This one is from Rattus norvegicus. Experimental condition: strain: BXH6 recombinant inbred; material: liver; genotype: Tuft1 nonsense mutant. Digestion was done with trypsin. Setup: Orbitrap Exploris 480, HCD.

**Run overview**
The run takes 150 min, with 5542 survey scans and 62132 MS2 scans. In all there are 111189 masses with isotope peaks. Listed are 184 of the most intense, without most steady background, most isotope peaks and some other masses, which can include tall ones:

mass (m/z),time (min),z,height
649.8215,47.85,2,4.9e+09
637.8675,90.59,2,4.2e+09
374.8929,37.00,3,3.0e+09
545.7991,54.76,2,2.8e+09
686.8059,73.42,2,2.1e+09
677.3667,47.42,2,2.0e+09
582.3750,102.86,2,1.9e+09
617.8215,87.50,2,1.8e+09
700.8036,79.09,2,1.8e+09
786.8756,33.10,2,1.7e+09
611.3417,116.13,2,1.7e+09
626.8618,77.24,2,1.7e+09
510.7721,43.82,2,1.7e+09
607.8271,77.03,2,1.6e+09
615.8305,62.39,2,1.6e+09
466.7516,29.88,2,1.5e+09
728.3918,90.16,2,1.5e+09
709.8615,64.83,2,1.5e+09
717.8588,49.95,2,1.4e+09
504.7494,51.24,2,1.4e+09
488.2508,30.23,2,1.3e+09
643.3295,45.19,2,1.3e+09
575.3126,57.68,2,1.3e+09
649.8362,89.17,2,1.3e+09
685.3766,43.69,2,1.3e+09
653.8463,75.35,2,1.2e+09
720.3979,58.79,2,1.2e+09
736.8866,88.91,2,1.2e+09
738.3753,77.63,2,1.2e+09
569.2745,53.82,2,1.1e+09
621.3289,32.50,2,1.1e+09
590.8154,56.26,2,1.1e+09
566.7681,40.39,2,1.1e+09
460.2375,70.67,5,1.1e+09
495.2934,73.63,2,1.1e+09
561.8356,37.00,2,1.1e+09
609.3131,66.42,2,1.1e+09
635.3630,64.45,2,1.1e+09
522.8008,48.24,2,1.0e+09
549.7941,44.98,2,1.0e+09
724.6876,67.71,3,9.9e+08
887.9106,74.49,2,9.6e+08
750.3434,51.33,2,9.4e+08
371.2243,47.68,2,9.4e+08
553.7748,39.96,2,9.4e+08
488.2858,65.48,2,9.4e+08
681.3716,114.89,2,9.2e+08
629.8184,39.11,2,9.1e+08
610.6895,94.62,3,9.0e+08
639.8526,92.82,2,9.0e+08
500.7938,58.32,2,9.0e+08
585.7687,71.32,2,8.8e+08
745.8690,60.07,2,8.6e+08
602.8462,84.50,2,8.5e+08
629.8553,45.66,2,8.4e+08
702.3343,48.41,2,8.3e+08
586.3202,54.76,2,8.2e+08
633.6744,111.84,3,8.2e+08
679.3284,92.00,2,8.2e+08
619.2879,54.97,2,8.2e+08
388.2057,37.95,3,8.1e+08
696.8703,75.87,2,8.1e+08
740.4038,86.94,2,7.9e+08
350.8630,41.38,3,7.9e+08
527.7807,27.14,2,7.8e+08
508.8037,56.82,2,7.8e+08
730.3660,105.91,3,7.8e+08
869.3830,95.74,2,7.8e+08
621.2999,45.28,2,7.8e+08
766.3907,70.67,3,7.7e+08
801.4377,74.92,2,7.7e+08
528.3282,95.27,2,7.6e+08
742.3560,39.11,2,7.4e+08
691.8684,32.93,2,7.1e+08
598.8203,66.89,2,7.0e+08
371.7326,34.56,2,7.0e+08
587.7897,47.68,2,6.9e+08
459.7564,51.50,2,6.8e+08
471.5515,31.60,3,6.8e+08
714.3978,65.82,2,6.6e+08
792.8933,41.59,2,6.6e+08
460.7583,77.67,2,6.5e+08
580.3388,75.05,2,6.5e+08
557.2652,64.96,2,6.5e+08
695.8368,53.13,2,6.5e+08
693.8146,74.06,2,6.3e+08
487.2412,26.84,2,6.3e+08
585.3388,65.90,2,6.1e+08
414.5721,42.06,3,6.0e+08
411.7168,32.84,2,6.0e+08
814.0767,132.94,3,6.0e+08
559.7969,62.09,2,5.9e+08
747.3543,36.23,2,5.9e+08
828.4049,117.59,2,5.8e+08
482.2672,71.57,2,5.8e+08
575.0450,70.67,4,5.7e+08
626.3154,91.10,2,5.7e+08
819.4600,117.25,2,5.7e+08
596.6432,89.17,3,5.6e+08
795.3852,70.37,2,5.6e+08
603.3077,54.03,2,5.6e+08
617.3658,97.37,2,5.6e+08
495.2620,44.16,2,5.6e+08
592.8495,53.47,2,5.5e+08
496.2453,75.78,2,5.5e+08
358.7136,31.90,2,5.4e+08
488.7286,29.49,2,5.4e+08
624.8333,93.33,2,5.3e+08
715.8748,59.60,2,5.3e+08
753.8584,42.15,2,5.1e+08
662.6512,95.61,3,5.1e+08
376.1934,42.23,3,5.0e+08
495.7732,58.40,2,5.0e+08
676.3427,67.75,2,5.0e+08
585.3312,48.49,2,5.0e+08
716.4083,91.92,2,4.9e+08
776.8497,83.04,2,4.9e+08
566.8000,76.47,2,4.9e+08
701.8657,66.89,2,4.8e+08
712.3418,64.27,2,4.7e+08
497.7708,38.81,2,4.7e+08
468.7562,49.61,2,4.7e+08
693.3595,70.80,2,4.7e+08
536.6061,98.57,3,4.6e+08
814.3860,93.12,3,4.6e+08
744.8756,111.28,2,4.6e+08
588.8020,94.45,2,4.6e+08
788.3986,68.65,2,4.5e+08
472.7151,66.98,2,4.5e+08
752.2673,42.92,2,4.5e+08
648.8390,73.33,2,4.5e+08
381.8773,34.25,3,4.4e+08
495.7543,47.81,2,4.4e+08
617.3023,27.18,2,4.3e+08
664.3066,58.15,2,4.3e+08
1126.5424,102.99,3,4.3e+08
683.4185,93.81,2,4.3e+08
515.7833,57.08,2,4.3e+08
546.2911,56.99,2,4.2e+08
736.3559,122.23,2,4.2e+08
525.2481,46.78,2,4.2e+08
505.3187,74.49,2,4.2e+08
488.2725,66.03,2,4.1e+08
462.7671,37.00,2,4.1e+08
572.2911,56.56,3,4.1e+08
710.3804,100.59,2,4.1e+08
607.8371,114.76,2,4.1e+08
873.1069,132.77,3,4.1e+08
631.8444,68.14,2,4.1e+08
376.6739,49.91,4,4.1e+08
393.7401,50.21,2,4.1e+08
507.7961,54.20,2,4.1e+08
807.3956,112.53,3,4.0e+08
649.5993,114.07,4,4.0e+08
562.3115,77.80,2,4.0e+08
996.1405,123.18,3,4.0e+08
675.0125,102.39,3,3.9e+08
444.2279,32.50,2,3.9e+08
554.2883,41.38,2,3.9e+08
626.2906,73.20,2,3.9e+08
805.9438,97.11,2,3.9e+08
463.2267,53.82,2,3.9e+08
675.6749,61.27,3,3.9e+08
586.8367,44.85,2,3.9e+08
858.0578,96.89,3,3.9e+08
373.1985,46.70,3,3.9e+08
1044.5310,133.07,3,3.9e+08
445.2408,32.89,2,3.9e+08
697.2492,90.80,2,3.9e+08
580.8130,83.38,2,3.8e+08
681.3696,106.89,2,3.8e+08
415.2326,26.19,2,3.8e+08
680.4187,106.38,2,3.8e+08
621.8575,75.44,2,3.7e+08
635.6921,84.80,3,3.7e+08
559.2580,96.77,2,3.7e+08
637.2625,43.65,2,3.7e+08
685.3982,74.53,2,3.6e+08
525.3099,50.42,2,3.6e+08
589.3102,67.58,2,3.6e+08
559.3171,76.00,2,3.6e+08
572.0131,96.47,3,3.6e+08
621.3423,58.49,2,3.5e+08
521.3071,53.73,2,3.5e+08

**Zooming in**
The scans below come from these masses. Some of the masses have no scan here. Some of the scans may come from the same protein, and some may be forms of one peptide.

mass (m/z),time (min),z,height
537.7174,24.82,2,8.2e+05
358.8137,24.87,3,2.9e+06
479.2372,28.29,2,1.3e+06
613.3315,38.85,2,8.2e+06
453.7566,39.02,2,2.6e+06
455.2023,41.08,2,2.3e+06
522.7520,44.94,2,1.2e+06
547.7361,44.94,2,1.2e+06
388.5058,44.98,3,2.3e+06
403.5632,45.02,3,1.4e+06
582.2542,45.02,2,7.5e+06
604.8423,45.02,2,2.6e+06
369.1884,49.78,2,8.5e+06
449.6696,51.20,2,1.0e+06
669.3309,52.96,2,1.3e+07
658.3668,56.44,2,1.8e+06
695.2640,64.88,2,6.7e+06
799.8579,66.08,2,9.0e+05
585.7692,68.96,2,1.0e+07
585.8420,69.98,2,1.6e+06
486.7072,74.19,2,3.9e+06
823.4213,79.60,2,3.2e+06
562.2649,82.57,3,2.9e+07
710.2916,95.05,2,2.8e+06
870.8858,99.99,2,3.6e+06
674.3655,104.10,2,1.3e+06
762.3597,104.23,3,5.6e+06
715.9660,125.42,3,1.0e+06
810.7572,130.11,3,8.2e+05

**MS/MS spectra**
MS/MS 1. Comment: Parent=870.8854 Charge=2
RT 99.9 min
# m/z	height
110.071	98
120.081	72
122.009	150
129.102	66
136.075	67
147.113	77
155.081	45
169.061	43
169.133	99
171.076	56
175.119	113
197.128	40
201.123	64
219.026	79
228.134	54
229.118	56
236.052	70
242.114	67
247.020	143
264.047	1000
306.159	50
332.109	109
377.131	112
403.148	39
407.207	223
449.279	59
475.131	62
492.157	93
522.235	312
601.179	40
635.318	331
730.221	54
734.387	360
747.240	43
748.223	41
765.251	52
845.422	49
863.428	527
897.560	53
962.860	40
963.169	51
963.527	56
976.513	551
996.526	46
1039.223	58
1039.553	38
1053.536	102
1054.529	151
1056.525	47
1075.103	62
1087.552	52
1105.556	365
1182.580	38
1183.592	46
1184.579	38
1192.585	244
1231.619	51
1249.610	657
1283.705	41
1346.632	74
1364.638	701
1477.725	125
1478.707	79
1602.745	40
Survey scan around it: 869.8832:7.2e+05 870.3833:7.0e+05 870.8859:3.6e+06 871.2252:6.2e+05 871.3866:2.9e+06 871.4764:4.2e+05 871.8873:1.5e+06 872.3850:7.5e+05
Ion assignments: 122.009 = a1, 175.119 = y1, 201.123 = internal LD-CO, 228.134 = internal NL, 229.118 = internal LD, 236.052 = a2, 247.020 = b2-NH3, 264.047 = b2, 306.159 = y2, 377.131 = b3, 407.207 = y3, 475.131 = b4-NH3, 492.157 = b4, 522.235 = y4, 635.318 = y5, 734.387 = y6, 747.240 = b7-H2O, 748.223 = b7-NH3, 765.251 = b7, 845.422 = y7-H2O, 863.428 = y7, 976.513 = y8, 1087.552 = y9-H2O, 1105.556 = y9, 1192.585 = y10, 1249.610 = y11, 1346.632 = y12-H2O, 1364.638 = y12, 1477.725 = y13
Peptide candidates:
- C[+45.9877]NLDGSELEVIDTMR [very high]
Source protein: Prolow-density lipoprotein receptor-related protein 1 (Lrp1, G3V928)

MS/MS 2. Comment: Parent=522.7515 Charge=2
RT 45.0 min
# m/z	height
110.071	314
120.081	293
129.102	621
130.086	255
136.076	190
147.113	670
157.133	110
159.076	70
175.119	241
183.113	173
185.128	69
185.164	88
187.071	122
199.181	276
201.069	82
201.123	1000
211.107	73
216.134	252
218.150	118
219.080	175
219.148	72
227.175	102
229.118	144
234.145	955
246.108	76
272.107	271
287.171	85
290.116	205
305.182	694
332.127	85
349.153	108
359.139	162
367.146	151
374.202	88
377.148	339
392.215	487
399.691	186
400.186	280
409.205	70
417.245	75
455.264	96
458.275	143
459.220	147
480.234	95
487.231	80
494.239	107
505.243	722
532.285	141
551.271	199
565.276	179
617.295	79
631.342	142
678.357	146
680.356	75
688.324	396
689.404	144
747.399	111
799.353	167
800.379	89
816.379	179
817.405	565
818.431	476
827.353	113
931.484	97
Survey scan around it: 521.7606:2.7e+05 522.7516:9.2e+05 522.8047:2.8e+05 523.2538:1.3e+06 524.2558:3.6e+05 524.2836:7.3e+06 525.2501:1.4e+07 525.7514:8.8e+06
Ion assignments: 110.071 = imm. H, 129.102 = y1-H2O, 130.086 = y1-NH3, 147.113 = y1, 201.123 = a2, 211.107 = b2-H2O, 218.150 = y2, 229.118 = b2, 367.146 = y3, 400.186 = y7-NH3^2, 480.234 = y4, 494.239 = b4, 551.271 = y5, 565.276 = b5, 678.357 = b6, 688.324 = y6, 799.353 = y7-NH3, 816.379 = y7, 827.353 = b7
Peptide candidates:
- DIQHAIC[+45.9877]AK [very high]
Source protein: Estradiol 17-beta-dehydrogenase 2 (Hsd17b2, Q62730)

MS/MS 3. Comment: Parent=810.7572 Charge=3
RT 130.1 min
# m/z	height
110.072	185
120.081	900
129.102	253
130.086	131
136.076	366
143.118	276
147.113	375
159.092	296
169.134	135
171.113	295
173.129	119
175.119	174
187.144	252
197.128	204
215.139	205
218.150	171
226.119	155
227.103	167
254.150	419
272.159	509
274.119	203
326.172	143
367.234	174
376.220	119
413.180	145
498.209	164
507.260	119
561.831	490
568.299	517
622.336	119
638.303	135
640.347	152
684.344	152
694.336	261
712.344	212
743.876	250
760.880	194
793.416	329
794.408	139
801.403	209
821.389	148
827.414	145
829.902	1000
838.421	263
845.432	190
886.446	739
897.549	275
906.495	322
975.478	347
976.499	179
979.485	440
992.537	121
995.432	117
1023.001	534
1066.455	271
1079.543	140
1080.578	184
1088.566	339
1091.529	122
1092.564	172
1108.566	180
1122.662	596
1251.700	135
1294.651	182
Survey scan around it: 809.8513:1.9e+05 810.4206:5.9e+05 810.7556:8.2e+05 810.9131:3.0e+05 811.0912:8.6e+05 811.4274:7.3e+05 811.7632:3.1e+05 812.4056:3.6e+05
Ion assignments: 110.072 = imm. H, 129.102 = y1-H2O, 130.086 = y1-NH3, 143.118 = a2, 147.113 = y1, 159.092 = imm. W, 171.113 = b2, 187.144 = internal LT-CO, 197.128 = internal LT-H2O, 215.139 = internal LT, 218.150 = y2, 254.150 = b3-H2O, 272.159 = b3, 274.119 = internal SW, 367.234 = b4-H2O, 376.220 = y4, 507.260 = y5, 638.303 = y6, 640.347 = b6-H2O, 743.876 = y14^2, 801.403 = y15^2, 821.389 = y8-NH3, 829.902 = y16^2, 838.421 = y8, 886.446 = y17^2, 975.478 = y9, 979.485 = y18^2, 1023.001 = y19^2, 1079.543 = y20^2, 1088.566 = y10
Peptide candidates:
- GLTLSWIGDGNNILHSIMMSAAK picked at isotope +1 [high]

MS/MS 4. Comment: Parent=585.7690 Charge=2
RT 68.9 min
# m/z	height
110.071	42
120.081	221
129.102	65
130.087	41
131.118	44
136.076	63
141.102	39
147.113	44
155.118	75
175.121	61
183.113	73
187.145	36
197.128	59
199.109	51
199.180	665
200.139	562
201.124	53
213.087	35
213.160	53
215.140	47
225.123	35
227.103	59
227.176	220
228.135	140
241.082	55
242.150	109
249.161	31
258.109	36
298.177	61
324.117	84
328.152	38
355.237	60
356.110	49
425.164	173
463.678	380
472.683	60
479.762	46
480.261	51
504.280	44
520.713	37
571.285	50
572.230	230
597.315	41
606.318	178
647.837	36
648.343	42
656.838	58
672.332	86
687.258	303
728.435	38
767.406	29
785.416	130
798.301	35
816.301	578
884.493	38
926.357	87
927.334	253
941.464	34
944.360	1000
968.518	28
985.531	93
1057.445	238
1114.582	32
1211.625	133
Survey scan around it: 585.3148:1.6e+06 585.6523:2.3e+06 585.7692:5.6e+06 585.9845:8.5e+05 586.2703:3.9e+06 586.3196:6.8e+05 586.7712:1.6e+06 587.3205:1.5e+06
Ion assignments: 120.081 = imm. F, 175.121 = y1, 199.180 = a2, 227.176 = b2, 242.150 = internal LQ, 258.109 = internal QE, 324.117 = y2, 355.237 = b3, 425.164 = y3, 463.678 = y7-H2O^2, 472.683 = y7^2, 520.713 = y8-NH3^2, 572.230 = y4, 687.258 = y5, 816.301 = y6, 926.357 = y7-H2O, 927.334 = y7-NH3, 944.360 = y7, 1057.445 = y8
Peptide candidates:
- ILQEDFTC[+45.9877]R [very high]
Source protein: Prolow-density lipoprotein receptor-related protein 1 (Lrp1, G3V928)

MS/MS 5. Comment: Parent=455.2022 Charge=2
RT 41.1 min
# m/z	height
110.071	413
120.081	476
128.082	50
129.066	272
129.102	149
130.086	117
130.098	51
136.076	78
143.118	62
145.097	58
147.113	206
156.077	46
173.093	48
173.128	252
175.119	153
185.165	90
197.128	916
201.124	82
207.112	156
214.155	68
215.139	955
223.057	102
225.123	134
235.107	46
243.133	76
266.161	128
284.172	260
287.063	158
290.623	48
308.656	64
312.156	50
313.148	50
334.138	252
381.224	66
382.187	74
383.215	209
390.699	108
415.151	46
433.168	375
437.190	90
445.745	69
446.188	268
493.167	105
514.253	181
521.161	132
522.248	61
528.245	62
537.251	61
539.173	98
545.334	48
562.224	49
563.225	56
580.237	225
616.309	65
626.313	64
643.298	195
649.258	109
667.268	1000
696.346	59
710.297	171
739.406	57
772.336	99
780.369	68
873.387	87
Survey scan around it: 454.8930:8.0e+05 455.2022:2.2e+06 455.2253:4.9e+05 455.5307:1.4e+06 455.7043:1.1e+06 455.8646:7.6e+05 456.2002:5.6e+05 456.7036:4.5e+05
Ion assignments: 110.071 = imm. H, 120.081 = imm. F, 129.102 = y1-H2O, 130.086 = y1-NH3, 147.113 = y1, 173.128 = internal IS-CO, 201.124 = internal IS, 207.112 = internal SF-CO, 215.139 = a2, 225.123 = b2-H2O, 235.107 = internal SF, 243.133 = b2, 266.161 = y2-H2O, 284.172 = y2, 287.063 = internal C[+45.9877]H, 290.623 = y4^2, 312.156 = b3-H2O, 334.138 = y5^2, 433.168 = y3, 521.161 = internal SFC[+45.9877]H, 562.224 = y4-H2O, 580.237 = y4, 649.258 = y5-H2O, 667.268 = y5
Peptide candidates:
- EISFC[+45.9877]HK [very high]
Source protein: Cytosolic Fe-S cluster assembly factor NUBP1 (Nubp1, Q5I0L4)
Further peaks fit a co-eluting peptide: QLTC[+45.9877]TEEMAHR, 3+, precursor 455.53. Ions: 175.119 = y1, 383.215 = y3, 514.253 = y4, 643.298 = y5, 772.336 = y6, 873.387 = y7

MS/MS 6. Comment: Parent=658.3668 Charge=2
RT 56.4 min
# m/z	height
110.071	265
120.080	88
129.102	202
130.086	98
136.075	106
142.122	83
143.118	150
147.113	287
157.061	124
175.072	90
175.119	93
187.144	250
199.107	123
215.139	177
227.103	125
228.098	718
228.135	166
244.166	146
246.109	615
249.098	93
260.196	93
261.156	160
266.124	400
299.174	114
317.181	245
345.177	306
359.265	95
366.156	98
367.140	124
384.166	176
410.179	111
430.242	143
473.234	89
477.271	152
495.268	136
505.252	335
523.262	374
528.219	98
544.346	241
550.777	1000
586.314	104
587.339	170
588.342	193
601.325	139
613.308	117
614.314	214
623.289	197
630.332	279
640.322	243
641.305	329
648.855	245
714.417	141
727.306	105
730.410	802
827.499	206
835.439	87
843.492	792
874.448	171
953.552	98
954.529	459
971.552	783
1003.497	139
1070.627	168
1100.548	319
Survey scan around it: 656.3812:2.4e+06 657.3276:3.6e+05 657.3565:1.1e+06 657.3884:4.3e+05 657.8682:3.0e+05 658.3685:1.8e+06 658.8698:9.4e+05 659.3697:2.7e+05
Ion assignments: 129.102 = y1-H2O, 130.086 = y1-NH3, 147.113 = y1, 157.061 = b2-H2O, 175.072 = b2, 228.098 = b3-H2O, 228.135 = internal VQ, 246.109 = b3, 260.196 = y2, 299.174 = internal AVQ, 317.181 = a4, 345.177 = b4, 359.265 = y3, 473.234 = b5, 477.271 = y9-H2O^2, 544.346 = y5, 586.314 = b6, 730.410 = y7, 843.492 = y8, 954.529 = y9-NH3, 971.552 = y9, 1070.627 = y10
Peptide candidates:
- SSAVQLADGQVLK [very high]
Source protein: Elongator complex protein 1 (Elp1, Q8VHU4)

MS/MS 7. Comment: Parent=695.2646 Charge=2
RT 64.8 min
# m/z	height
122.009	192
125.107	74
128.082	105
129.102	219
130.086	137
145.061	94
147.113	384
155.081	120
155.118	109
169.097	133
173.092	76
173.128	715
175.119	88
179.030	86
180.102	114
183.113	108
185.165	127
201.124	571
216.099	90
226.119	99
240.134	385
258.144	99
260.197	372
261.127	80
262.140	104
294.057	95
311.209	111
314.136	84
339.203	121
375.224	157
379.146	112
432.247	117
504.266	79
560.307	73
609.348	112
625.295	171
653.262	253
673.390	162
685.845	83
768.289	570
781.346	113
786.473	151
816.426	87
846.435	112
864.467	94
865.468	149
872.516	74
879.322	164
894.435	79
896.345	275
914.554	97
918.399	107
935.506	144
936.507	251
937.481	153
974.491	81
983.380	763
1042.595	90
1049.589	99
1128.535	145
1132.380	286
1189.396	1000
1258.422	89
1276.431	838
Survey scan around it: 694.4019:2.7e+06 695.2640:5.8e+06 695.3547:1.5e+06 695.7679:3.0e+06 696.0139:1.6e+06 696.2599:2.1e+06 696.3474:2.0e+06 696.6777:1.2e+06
Ion assignments: 129.102 = y1-H2O, 130.086 = y1-NH3, 145.061 = internal SG, 147.113 = y1, 173.128 = a2, 183.113 = b2-H2O, 201.124 = b2, 216.099 = internal SQ, 240.134 = b3-H2O, 258.144 = b3, 260.197 = y2, 294.057 = internal SGC[+45.9877], 375.224 = y3, 504.266 = y4, 653.262 = y5, 768.289 = y6, 879.322 = y7-NH3, 896.345 = y7, 983.380 = y8, 1132.380 = y9, 1189.396 = y10, 1258.422 = y11-H2O, 1276.431 = y11
Peptide candidates:
- LSGC[+45.9877]SQDC[+45.9877]EDLK [very high]
Source protein: Prolow-density lipoprotein receptor-related protein 1 (Lrp1, G3V928)

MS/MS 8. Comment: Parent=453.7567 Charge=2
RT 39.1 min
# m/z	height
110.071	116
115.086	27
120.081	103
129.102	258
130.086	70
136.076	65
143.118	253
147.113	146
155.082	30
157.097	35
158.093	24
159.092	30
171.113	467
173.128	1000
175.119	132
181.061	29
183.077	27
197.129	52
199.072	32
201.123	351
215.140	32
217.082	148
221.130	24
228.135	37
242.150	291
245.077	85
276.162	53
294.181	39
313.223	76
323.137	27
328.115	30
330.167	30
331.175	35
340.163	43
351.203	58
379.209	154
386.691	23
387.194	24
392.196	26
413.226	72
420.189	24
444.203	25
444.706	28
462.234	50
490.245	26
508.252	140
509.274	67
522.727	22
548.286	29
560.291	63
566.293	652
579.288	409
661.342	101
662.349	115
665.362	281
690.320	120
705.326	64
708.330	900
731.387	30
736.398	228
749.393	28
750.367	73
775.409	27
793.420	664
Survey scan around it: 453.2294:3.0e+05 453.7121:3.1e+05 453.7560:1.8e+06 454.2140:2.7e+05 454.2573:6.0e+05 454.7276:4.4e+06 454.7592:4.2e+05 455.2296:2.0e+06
Ion assignments: 120.081 = imm. F, 129.102 = y1-H2O, 130.086 = y1-NH3, 143.118 = a2, 147.113 = y1, 171.113 = b2, 228.135 = internal GAV, 242.150 = b3, 294.181 = y2, 351.203 = y3, 509.274 = y5, 548.286 = y6-H2O, 566.293 = y6, 665.362 = y7, 736.398 = y8, 775.409 = y9-H2O, 793.420 = y9
Peptide candidates:
- LGAVGGTGFK [very high]
Source protein: Elongator complex protein 1 (Elp1, Q8VHU4)
Further peaks fit a co-eluting peptide: SLEAEGFR, 2+, precursor 454.73. Ions: 175.119 = y1, 201.123 = b2, 330.167 = b3, 379.209 = y3, 508.252 = y4, 579.288 = y5, 708.330 = y6

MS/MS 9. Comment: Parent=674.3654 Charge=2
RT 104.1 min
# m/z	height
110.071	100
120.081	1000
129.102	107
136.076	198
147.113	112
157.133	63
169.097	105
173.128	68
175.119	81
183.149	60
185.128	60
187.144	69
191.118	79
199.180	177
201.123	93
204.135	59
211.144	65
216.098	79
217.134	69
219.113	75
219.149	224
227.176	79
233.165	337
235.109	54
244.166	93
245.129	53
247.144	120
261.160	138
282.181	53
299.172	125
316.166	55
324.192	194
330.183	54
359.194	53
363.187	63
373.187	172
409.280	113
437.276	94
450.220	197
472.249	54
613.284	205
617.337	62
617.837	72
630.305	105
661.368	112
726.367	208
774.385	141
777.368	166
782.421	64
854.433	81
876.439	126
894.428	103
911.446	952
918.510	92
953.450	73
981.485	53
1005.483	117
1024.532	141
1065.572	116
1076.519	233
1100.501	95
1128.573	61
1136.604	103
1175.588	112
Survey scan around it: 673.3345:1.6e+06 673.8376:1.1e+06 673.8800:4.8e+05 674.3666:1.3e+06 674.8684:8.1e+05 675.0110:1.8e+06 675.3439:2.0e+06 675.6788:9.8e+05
Ion assignments: 129.102 = y1-H2O, 136.076 = imm. Y, 147.113 = y1, 299.172 = internal IGQ, 324.192 = b3, 363.187 = y3, 409.280 = a4, 437.276 = b4, 450.220 = y4, 613.284 = y5, 726.367 = y6, 854.433 = y7, 894.428 = y8-NH3, 911.446 = y8, 1024.532 = y9
Peptide candidates:
- [-17.0265]-QVLIGQLYSTDK [very high]
Source protein: LYR motif containing 4 (Lyrm4, D3ZYM7)
Further peaks fit a co-eluting peptide: IPAFGSIPIEFR, 2+, precursor 673.88. Ions: 175.119 = y1, 211.144 = b2, 282.181 = b3, 661.368 = y5, 918.510 = y8, 1065.572 = y9, 1136.604 = y10

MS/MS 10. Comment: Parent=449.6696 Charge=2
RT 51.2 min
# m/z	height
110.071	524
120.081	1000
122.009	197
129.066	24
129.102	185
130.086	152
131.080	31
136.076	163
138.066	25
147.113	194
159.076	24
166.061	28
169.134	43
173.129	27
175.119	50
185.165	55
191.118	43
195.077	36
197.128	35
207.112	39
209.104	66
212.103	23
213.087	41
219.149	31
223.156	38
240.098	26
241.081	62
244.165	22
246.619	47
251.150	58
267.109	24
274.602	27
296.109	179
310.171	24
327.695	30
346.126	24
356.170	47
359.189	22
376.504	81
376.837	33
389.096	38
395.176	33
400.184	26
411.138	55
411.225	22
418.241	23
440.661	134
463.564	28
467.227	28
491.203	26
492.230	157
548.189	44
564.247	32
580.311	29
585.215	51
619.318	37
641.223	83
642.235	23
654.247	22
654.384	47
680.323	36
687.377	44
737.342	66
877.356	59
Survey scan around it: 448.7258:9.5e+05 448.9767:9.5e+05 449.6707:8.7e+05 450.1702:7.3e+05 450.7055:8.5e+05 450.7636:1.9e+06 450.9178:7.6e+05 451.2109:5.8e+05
Ion assignments: 129.102 = y1-H2O, 130.086 = y1-NH3, 147.113 = y1, 240.098 = b2-H2O, 241.081 = b2-NH3, 246.619 = y4^2, 296.109 = y2, 346.126 = internal C[+45.9877]PV, 389.096 = b3-H2O, 395.176 = y3, 440.661 = p-H2O^2, 492.230 = y4, 585.215 = b5-H2O, 641.223 = y5
Peptide candidates:
- QEC[+45.9877]PVC[+45.9877]K [very high]
Source protein: E3 ubiquitin-protein ligase RNF5 (Rnf5, Q5M807)

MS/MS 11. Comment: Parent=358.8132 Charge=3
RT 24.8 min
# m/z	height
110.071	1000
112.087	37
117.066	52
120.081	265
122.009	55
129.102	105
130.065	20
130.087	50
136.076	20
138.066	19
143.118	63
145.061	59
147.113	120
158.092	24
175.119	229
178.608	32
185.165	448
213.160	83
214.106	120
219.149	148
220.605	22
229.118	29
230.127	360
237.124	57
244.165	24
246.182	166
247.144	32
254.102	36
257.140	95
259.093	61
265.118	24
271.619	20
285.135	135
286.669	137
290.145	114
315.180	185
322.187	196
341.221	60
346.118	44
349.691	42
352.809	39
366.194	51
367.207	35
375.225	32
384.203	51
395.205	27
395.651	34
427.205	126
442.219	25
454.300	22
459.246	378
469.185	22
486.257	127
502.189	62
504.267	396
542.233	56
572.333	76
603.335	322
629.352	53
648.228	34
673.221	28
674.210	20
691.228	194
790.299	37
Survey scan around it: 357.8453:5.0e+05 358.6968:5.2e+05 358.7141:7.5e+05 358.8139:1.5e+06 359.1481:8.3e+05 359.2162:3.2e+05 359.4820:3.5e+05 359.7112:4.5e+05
Ion assignments: 110.071 = imm. H, 112.087 = imm. R-NH3, 120.081 = imm. F, 158.092 = y1-NH3, 175.119 = y1, 214.106 = y3^2, 257.140 = a2, 271.619 = y4^2, 285.135 = b2, 290.145 = y2, 346.118 = y5^2, 352.809 = p-H2O^3, 366.194 = b3-H2O, 384.203 = b3, 395.651 = y6^2, 427.205 = y3, 469.185 = y7^2, 542.233 = y4, 648.228 = b5, 673.221 = y5-H2O, 691.228 = y5, 790.299 = y6
Peptide candidates:
- HFVC[+45.9877]DHDR [very high]
Source protein: Prolow-density lipoprotein receptor-related protein 1 (Lrp1, G3V928)

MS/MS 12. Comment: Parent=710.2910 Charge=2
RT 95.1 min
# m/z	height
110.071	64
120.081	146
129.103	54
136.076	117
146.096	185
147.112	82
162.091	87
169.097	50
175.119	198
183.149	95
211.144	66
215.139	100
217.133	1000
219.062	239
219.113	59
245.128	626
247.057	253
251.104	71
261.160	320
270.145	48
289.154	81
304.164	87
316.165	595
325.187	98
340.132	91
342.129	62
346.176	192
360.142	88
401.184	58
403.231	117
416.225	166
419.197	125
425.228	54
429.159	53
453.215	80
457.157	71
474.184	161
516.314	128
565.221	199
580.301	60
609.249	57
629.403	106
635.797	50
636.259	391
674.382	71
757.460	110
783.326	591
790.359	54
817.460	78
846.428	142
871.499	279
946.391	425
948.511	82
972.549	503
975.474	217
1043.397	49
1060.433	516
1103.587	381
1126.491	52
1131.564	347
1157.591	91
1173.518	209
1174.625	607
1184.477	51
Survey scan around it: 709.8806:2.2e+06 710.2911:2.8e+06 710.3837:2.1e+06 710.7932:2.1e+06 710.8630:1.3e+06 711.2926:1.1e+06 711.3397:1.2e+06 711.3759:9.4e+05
Ion assignments: 120.081 = imm. F, 136.076 = imm. Y, 175.119 = y1, 219.062 = a2, 247.057 = b2, 325.187 = internal PLN, 342.129 = b3-H2O, 360.142 = b3, 416.225 = y4, 457.157 = b4-NH3, 474.184 = b4, 565.221 = y5, 636.259 = y6, 783.326 = y7, 946.391 = y8, 1060.433 = y9, 1173.518 = y10
Peptide candidates:
- C[+45.9877]PLNYFAC[+45.9877]PSGR [very high]
Source protein: Prolow-density lipoprotein receptor-related protein 1 (Lrp1, G3V928)

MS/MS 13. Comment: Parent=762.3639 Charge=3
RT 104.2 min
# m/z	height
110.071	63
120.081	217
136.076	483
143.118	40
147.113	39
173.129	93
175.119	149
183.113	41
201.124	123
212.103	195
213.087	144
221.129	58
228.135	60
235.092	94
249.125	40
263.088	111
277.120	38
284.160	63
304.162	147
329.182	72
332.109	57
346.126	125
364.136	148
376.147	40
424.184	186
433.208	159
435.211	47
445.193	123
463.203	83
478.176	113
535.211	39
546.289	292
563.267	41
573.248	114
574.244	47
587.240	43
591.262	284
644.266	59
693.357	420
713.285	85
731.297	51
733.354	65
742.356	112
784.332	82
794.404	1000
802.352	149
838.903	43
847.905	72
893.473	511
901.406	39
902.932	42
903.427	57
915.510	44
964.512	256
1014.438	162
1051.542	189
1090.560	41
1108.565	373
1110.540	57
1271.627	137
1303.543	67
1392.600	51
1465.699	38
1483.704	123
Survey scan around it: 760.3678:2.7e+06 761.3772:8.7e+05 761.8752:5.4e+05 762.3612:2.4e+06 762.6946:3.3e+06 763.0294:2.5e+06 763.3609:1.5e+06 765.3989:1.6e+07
Ion assignments: 120.081 = imm. F, 136.076 = imm. Y, 173.129 = internal TV-CO, 175.119 = y1, 183.113 = internal TV-H2O, 201.124 = internal TV, 212.103 = internal PN, 213.087 = internal PD, 221.129 = internal TF-CO, 228.135 = internal VQ, 235.092 = a2, 249.125 = internal TF, 263.088 = b2, 304.162 = y2, 329.182 = internal TVQ, 346.126 = b3-H2O, 364.136 = b3, 424.184 = internal PNPD, 433.208 = y3, 435.211 = a4, 445.193 = b4-H2O, 463.203 = b4, 478.176 = internal C[+45.9877]TVQ, 546.289 = y4, 563.267 = a5, 573.248 = b5-H2O, 591.262 = b5, 644.266 = internal PNPDYG, 693.357 = y5, 733.354 = y13-H2O^2, 742.356 = y13^2, 794.404 = y6, 802.352 = b7, 838.903 = y15-H2O^2, 847.905 = y15^2, 893.473 = y7, 902.932 = y16-H2O^2, 903.427 = y16-NH3^2, 964.512 = y8, 1014.438 = b9, 1051.542 = y9, 1090.560 = y10-H2O, 1108.565 = y10, 1271.627 = y11, 1303.543 = b12-H2O, 1392.600 = b13, 1465.699 = y13-H2O, 1483.704 = y13
Peptide candidates:
- IC[+45.9877]TVQPNPDYGSAVTFLEER [very high]
Source protein: Aminoacylase-1A (Acy1a, Q6AYS7)

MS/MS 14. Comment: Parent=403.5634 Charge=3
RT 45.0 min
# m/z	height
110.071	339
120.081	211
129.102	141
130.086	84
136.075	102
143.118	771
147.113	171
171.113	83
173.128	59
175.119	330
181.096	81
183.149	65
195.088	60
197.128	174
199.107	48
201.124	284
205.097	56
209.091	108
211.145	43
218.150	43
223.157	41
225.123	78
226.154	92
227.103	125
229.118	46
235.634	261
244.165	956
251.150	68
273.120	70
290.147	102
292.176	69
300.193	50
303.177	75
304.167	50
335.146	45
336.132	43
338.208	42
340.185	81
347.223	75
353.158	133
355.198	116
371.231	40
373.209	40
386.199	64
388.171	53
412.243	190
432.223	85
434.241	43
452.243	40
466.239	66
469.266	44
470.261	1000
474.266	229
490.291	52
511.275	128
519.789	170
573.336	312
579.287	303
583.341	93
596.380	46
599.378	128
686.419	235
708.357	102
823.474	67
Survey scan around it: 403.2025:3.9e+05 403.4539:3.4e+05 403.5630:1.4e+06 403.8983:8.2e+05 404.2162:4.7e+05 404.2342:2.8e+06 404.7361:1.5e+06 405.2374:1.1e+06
Ion assignments: 110.071 = imm. H, 143.118 = a2, 171.113 = b2, 175.119 = y1, 201.124 = internal ID-CO, 223.157 = internal HL-CO, 229.118 = internal ID, 244.165 = a3, 251.150 = internal HL, 273.120 = y2-NH3, 290.147 = y2, 335.146 = internal TNH-H2O, 353.158 = internal TNH, 386.199 = b4, 412.243 = y7^2, 466.239 = internal ITNH, 469.266 = y8^2, 474.266 = y4, 511.275 = y9-NH3^2, 519.789 = y9^2, 573.336 = y5, 686.419 = y6, 823.474 = y7
Peptide candidates:
- GITNHLVAIDR [very high]
Source protein: Macrophage-expressed gene 1 protein (Mpeg1, A0A8I6AL73)

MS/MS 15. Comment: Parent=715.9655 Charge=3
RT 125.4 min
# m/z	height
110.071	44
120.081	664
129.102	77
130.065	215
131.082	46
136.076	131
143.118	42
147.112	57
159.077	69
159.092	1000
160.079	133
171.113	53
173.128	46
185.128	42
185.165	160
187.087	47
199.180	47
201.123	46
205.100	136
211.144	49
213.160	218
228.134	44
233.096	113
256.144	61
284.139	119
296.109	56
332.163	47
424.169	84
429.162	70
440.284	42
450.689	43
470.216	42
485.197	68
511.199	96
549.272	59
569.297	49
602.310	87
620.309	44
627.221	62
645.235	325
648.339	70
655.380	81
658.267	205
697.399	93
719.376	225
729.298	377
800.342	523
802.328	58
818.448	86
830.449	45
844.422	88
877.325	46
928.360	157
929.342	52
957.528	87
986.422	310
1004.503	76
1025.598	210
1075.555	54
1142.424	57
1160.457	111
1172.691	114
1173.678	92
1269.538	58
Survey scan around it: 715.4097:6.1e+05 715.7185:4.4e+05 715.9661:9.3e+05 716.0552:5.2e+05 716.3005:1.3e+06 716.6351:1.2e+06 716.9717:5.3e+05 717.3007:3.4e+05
Ion assignments: 120.081 = imm. F, 129.102 = y1-H2O, 147.112 = y1, 159.092 = imm. W, 205.100 = a2, 233.096 = b2, 256.144 = internal PW-CO, 284.139 = internal PW, 296.109 = y2, 424.169 = y4, 429.162 = internal PTDD, 470.216 = internal PWW, 485.197 = y9-NH3^2, 511.199 = y5, 645.235 = internal PTDDTD, 658.267 = y6, 729.298 = y7, 800.342 = y8, 877.325 = b8, 986.422 = y9, 1160.457 = b10, 1269.538 = y11
Peptide candidates:
- MTPTDDTDPWWAAFSGAC[+45.9877]K [very high]
Source protein: Aminoacylase-1A (Acy1a, Q6AYS7) (or a close relative)

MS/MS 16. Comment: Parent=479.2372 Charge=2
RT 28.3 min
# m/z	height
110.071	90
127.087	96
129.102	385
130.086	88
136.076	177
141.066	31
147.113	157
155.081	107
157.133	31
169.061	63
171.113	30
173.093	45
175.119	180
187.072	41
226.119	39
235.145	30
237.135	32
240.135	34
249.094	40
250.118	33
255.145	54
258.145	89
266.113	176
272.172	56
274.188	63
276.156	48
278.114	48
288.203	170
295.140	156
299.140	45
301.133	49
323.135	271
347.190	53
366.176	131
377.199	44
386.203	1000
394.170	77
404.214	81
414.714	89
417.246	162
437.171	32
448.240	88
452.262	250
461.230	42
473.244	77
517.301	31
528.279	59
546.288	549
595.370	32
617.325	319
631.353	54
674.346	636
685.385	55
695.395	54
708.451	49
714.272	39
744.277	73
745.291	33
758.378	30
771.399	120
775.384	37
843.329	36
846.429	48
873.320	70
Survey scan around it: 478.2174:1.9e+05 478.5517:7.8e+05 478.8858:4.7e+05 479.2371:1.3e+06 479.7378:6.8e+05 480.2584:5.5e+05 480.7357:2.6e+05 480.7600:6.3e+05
Ion assignments: 127.087 = internal GP-CO, 155.081 = internal GP, 169.061 = b2-H2O, 175.119 = y1, 187.072 = b2, 226.119 = internal PGA, 266.113 = b3-H2O, 288.203 = y2, 323.135 = b4-H2O, 377.199 = y7-H2O^2, 386.203 = y7^2, 394.170 = b5-H2O, 414.714 = y8^2, 417.246 = y3, 528.279 = y4-H2O, 546.288 = y4, 617.325 = y5, 674.346 = y6, 771.399 = y7
Peptide candidates:
- EGPGAEELR [very high]
Source protein: Estradiol 17-beta-dehydrogenase 2 (Hsd17b2, Q62730)

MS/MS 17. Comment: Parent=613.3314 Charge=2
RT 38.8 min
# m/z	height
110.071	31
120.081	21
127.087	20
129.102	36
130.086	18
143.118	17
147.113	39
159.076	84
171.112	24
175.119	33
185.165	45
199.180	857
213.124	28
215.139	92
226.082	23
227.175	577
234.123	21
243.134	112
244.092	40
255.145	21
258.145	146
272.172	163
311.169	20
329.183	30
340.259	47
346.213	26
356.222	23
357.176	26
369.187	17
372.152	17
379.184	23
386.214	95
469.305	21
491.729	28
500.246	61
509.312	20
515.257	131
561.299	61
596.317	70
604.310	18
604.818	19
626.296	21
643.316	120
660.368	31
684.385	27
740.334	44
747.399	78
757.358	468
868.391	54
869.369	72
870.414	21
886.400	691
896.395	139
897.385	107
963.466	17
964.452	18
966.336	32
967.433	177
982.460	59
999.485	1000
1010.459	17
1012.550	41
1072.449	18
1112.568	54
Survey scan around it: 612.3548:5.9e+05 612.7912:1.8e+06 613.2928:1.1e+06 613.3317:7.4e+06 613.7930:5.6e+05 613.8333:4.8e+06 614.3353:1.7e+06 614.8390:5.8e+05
Ion assignments: 175.119 = y1, 199.180 = a2, 215.139 = internal IE-CO, 226.082 = internal EN-H2O, 227.175 = b2, 243.134 = internal IE, 244.092 = internal EN, 255.145 = y2-NH3, 272.172 = y2, 340.259 = b3, 357.176 = internal IEN, 369.187 = y3-NH3, 372.152 = internal ENQ, 379.184 = y6^2, 386.214 = y3, 469.305 = b4, 491.729 = y8-NH3^2, 500.246 = y8^2, 515.257 = y4, 604.818 = p-NH3^2, 626.296 = y5-NH3, 643.316 = y5, 740.334 = y6-NH3, 757.358 = y6, 868.391 = y7-H2O, 869.369 = y7-NH3, 886.400 = y7, 982.460 = y8-NH3, 999.485 = y8, 1112.568 = y9
Peptide candidates:
- LIIENQENPR [very high]
Source protein: LYR motif containing 4 (Lyrm4, D3ZYM7)
Further peaks fit a co-eluting peptide: TGVAC[+45.9877]SVSQAQK, 2+, precursor 612.79. Ions: 147.113 = y1, 159.076 = b2, 258.145 = b3, 329.183 = b4, 561.299 = y5, 660.368 = y6, 747.399 = y7, 896.395 = y8, 967.433 = y9

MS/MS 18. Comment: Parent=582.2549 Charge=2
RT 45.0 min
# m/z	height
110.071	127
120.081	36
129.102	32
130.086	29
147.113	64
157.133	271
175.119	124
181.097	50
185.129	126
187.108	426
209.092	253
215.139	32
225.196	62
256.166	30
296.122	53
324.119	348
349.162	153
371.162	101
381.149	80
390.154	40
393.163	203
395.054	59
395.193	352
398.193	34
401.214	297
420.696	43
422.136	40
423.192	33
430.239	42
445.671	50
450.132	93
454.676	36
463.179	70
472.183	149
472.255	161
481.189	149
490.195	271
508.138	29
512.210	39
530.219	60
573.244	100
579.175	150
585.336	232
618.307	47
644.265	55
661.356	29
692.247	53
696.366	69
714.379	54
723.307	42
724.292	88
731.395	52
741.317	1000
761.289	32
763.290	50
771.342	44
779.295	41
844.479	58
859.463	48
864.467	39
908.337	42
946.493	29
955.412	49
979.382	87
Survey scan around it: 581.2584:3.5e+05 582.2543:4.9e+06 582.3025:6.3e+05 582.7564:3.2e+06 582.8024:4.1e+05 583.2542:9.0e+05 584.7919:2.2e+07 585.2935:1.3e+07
Ion assignments: 110.071 = imm. H, 129.102 = y1-H2O, 130.086 = y1-NH3, 147.113 = y1, 181.097 = a2, 209.092 = b2, 296.122 = a3, 324.119 = b3, 349.162 = internal PNH, 371.162 = y6^2, 393.163 = y3, 420.696 = y7^2, 512.210 = y4-H2O, 530.219 = y4, 573.244 = p-H2O^2, 644.265 = y5, 724.292 = y6-NH3, 741.317 = y6, 771.342 = b7, 955.412 = y8
Peptide candidates:
- [-17.0265]-QPDVPNHPC[+45.9877]K [very high]
Source protein: Prolow-density lipoprotein receptor-related protein 1 (Lrp1, G3V928)

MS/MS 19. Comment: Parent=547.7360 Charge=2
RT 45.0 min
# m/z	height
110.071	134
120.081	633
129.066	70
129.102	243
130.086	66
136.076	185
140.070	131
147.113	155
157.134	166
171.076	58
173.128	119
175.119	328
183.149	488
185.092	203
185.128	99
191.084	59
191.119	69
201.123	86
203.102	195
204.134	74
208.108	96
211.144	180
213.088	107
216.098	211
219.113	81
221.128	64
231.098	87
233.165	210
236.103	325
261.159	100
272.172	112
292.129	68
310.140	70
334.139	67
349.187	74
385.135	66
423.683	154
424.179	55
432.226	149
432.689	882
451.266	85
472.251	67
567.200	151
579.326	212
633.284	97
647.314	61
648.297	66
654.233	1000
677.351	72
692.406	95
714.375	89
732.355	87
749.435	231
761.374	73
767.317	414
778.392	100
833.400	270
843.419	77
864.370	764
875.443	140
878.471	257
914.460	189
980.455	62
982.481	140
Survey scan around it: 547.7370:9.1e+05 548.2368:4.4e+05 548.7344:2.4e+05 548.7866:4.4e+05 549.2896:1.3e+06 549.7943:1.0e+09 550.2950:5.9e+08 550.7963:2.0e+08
Ion assignments: 175.119 = y1, 203.102 = a2, 213.088 = b2-H2O, 231.098 = b2, 310.140 = b3-H2O, 423.683 = y7-H2O^2, 424.179 = y7-NH3^2, 432.689 = y7^2, 567.200 = y4, 654.233 = y5, 767.317 = y6, 864.370 = y7
Peptide candidates:
- ETPLSNC[+45.9877]ER [very high]
Source protein: Exosome complex component RRP45 (Exosc9, Q4QR75)

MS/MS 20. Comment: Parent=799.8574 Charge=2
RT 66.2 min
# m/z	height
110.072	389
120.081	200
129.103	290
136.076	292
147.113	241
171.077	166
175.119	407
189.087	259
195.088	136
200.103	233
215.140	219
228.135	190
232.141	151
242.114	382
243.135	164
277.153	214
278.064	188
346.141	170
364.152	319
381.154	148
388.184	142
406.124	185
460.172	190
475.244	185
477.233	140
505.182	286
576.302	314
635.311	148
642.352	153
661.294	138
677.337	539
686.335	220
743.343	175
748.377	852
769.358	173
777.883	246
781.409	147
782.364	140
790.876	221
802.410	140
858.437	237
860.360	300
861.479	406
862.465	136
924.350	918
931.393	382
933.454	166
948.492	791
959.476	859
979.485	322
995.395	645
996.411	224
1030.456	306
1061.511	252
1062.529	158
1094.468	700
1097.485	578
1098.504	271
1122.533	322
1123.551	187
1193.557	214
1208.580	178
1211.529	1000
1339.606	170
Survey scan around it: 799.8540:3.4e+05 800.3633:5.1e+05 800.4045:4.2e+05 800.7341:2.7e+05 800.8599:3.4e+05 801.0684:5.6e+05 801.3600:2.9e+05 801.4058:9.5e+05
Ion assignments: 171.077 = b2-H2O, 175.119 = y1, 189.087 = b2, 242.114 = b3-H2O, 388.184 = b4, 475.244 = y3, 661.294 = y11-H2O^2, 677.337 = y5, 748.377 = y6, 948.492 = y8, 1097.485 = y9, 1211.529 = y10, 1339.606 = y11
Peptide candidates:
- TSAQNC[+45.9877]SLATTWNR [very high]
Source protein: Large ribosomal subunit protein mL37 (Mrpl37, Q6AXT0)

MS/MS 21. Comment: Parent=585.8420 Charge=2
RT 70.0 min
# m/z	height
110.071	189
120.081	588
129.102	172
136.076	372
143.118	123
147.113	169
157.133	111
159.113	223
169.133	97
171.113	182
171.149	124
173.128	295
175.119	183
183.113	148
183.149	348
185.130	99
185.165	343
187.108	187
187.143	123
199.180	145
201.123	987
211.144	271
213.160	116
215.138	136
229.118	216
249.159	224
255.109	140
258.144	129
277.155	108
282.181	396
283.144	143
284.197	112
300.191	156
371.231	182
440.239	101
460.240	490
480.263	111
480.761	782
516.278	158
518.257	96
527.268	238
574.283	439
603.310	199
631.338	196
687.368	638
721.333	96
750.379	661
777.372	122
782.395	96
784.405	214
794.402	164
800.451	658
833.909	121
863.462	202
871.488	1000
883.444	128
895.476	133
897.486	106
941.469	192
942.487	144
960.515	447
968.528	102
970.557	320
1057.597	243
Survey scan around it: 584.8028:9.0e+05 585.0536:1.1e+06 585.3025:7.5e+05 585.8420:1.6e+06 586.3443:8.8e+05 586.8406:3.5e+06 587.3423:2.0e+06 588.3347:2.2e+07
Ion assignments: 129.102 = y1-H2O, 147.113 = y1, 173.128 = a2, 183.113 = b2-H2O, 201.123 = b2, 258.144 = internal SVA, 282.181 = b3-H2O, 284.197 = internal VAL, 300.191 = b3, 371.231 = b4, 460.240 = y4, 574.283 = y5, 687.368 = y6, 800.451 = y7, 871.488 = y8, 970.557 = y9, 1057.597 = y10
Peptide candidates:
- LSVALINPTDK [very high]
Source protein: Protein 4.2 (Epb42, A6HPL9)

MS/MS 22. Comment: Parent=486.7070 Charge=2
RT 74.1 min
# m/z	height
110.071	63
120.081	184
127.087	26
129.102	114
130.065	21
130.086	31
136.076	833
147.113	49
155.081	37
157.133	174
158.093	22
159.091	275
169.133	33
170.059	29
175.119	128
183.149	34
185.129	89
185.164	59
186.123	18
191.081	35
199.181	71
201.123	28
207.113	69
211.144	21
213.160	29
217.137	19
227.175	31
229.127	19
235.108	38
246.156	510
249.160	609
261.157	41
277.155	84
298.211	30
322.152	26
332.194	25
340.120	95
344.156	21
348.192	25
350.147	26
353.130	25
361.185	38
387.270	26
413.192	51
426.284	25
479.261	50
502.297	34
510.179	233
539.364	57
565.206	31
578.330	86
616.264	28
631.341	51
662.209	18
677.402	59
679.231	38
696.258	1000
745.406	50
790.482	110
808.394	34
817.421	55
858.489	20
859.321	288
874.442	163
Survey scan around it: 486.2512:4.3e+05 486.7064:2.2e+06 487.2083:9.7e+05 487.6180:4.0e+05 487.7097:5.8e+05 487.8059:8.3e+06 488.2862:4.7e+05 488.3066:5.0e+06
Ion assignments: 136.076 = imm. Y, 158.093 = y1-NH3, 159.091 = imm. W, 175.119 = y1, 229.127 = y2-NH3, 246.156 = y2, 249.160 = a2, 277.155 = b2, 322.152 = internal YW-CO, 340.120 = y5-NH3^2, 344.156 = y3-NH3, 350.147 = internal YW, 361.185 = y3, 510.179 = y4, 679.231 = y5-NH3, 696.258 = y5, 859.321 = y6
Peptide candidates:
- LYWC[+45.9877]DAR [very high]
Source protein: Prolow-density lipoprotein receptor-related protein 1 (Lrp1, G3V928)

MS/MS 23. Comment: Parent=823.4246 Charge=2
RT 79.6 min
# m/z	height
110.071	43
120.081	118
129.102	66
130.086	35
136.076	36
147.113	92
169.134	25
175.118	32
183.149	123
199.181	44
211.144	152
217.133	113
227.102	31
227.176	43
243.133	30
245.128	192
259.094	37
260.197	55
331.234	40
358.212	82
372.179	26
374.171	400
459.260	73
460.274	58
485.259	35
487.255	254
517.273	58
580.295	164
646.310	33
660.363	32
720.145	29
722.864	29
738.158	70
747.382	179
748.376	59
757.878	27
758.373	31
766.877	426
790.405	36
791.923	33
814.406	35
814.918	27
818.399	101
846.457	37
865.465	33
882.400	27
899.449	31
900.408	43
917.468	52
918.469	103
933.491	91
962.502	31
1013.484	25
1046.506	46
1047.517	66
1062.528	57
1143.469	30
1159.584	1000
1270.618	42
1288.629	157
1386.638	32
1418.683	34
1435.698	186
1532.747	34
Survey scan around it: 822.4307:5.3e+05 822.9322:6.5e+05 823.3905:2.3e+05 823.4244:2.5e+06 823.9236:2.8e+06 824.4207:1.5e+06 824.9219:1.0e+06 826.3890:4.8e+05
Ion assignments: 120.081 = imm. F, 129.102 = y1-H2O, 130.086 = y1-NH3, 147.113 = y1, 183.149 = a2, 211.144 = b2, 217.133 = internal PF-CO, 227.102 = internal EP, 245.128 = internal PF, 259.094 = internal EE, 260.197 = y2, 331.234 = y3, 358.212 = b3, 374.171 = internal PFE, 459.260 = a4, 460.274 = y4, 487.255 = b4, 580.295 = y11^2, 660.363 = y6, 747.382 = y7, 757.878 = y14-H2O^2, 758.373 = y14-H2O^2 iso1, 766.877 = y14^2, 814.406 = p-H2O^2, 846.457 = y8, 899.449 = b8, 933.491 = y9, 1062.528 = y10, 1159.584 = y11, 1270.618 = y12-H2O, 1288.629 = y12, 1386.638 = b13, 1435.698 = y13, 1532.747 = y14
Peptide candidates:
- IPFEPESVSAEEALK [very high]
Source protein: a variant or close relative of Elongator complex protein 1 (Elp1, Q8VHU4)

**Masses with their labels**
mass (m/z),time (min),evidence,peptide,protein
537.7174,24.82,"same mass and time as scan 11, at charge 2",HFVC[+45.9877]DHDR,Lrp1
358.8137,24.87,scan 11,HFVC[+45.9877]DHDR,Lrp1
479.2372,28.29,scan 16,EGPGAEELR,Hsd17b2
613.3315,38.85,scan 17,LIIENQENPR,Lyrm4
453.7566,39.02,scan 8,LGAVGGTGFK,Elp1
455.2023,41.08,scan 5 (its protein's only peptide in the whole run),EISFC[+45.9877]HK,Nubp1 (rests on one peptide)
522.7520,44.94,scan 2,DIQHAIC[+45.9877]AK,Hsd17b2
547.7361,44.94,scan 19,ETPLSNC[+45.9877]ER,Exosc9
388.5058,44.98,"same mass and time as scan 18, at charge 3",[-17.0265]-QPDVPNHPC[+45.9877]K,Lrp1
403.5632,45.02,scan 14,GITNHLVAIDR,Mpeg1
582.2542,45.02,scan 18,[-17.0265]-QPDVPNHPC[+45.9877]K,Lrp1
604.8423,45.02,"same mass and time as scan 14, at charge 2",GITNHLVAIDR,Mpeg1
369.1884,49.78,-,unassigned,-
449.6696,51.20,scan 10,QEC[+45.9877]PVC[+45.9877]K,Rnf5
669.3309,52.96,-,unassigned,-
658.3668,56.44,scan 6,SSAVQLADGQVLK,Elp1
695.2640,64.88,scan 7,LSGC[+45.9877]SQDC[+45.9877]EDLK,Lrp1
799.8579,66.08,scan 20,TSAQNC[+45.9877]SLATTWNR,Mrpl37
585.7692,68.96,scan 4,ILQEDFTC[+45.9877]R,Lrp1
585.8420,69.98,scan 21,LSVALINPTDK,Epb42
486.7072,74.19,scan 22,LYWC[+45.9877]DAR,Lrp1
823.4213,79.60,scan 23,IPFEPESVSAEEALK,a variant or close relative of Elp1
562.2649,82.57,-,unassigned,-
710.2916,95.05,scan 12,C[+45.9877]PLNYFAC[+45.9877]PSGR,Lrp1
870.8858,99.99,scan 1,C[+45.9877]NLDGSELEVIDTMR,Lrp1
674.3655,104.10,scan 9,[-17.0265]-QVLIGQLYSTDK,Lyrm4
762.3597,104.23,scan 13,IC[+45.9877]TVQPNPDYGSAVTFLEER,Acy1a
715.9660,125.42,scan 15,MTPTDDTDPWWAAFSGAC[+45.9877]K,Acy1a (or a close relative)
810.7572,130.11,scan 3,GLTLSWIGDGNNILHSIMMSAAK picked at isotope +1,-

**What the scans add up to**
- Scans 1, 4, 7, 11, 12, 18 and 22: 7 peptides of Prolow-density lipoprotein receptor-related protein 1 (Lrp1, G3V928). These scans cover residues 1770-1784, 2067-2073, 2511-2519, 2697-2708, 2835-2842, 2950-2961 and 3287-3296 of its 4545 residues.
- Scans 2 and 16: 2 peptides of Estradiol 17-beta-dehydrogenase 2 (Hsd17b2, Q62730). These scans cover residues 118-126 and 325-333 of its 381 residues.
- Scans 6, 8 and 23: 3 peptides of Elongator complex protein 1 (Elp1, Q8VHU4) or of its close relatives.
- Scans 9 and 17: 2 peptides of LYR motif containing 4 (Lyrm4, D3ZYM7). These scans cover residues 69-90 of its 91 residues.
- Scans 13 and 15: 2 peptides of Aminoacylase-1A (Acy1a, Q6AYS7). These scans cover residues 22-41 and 314-332 of its 408 residues. 1 of the peptides could also come from a close relative.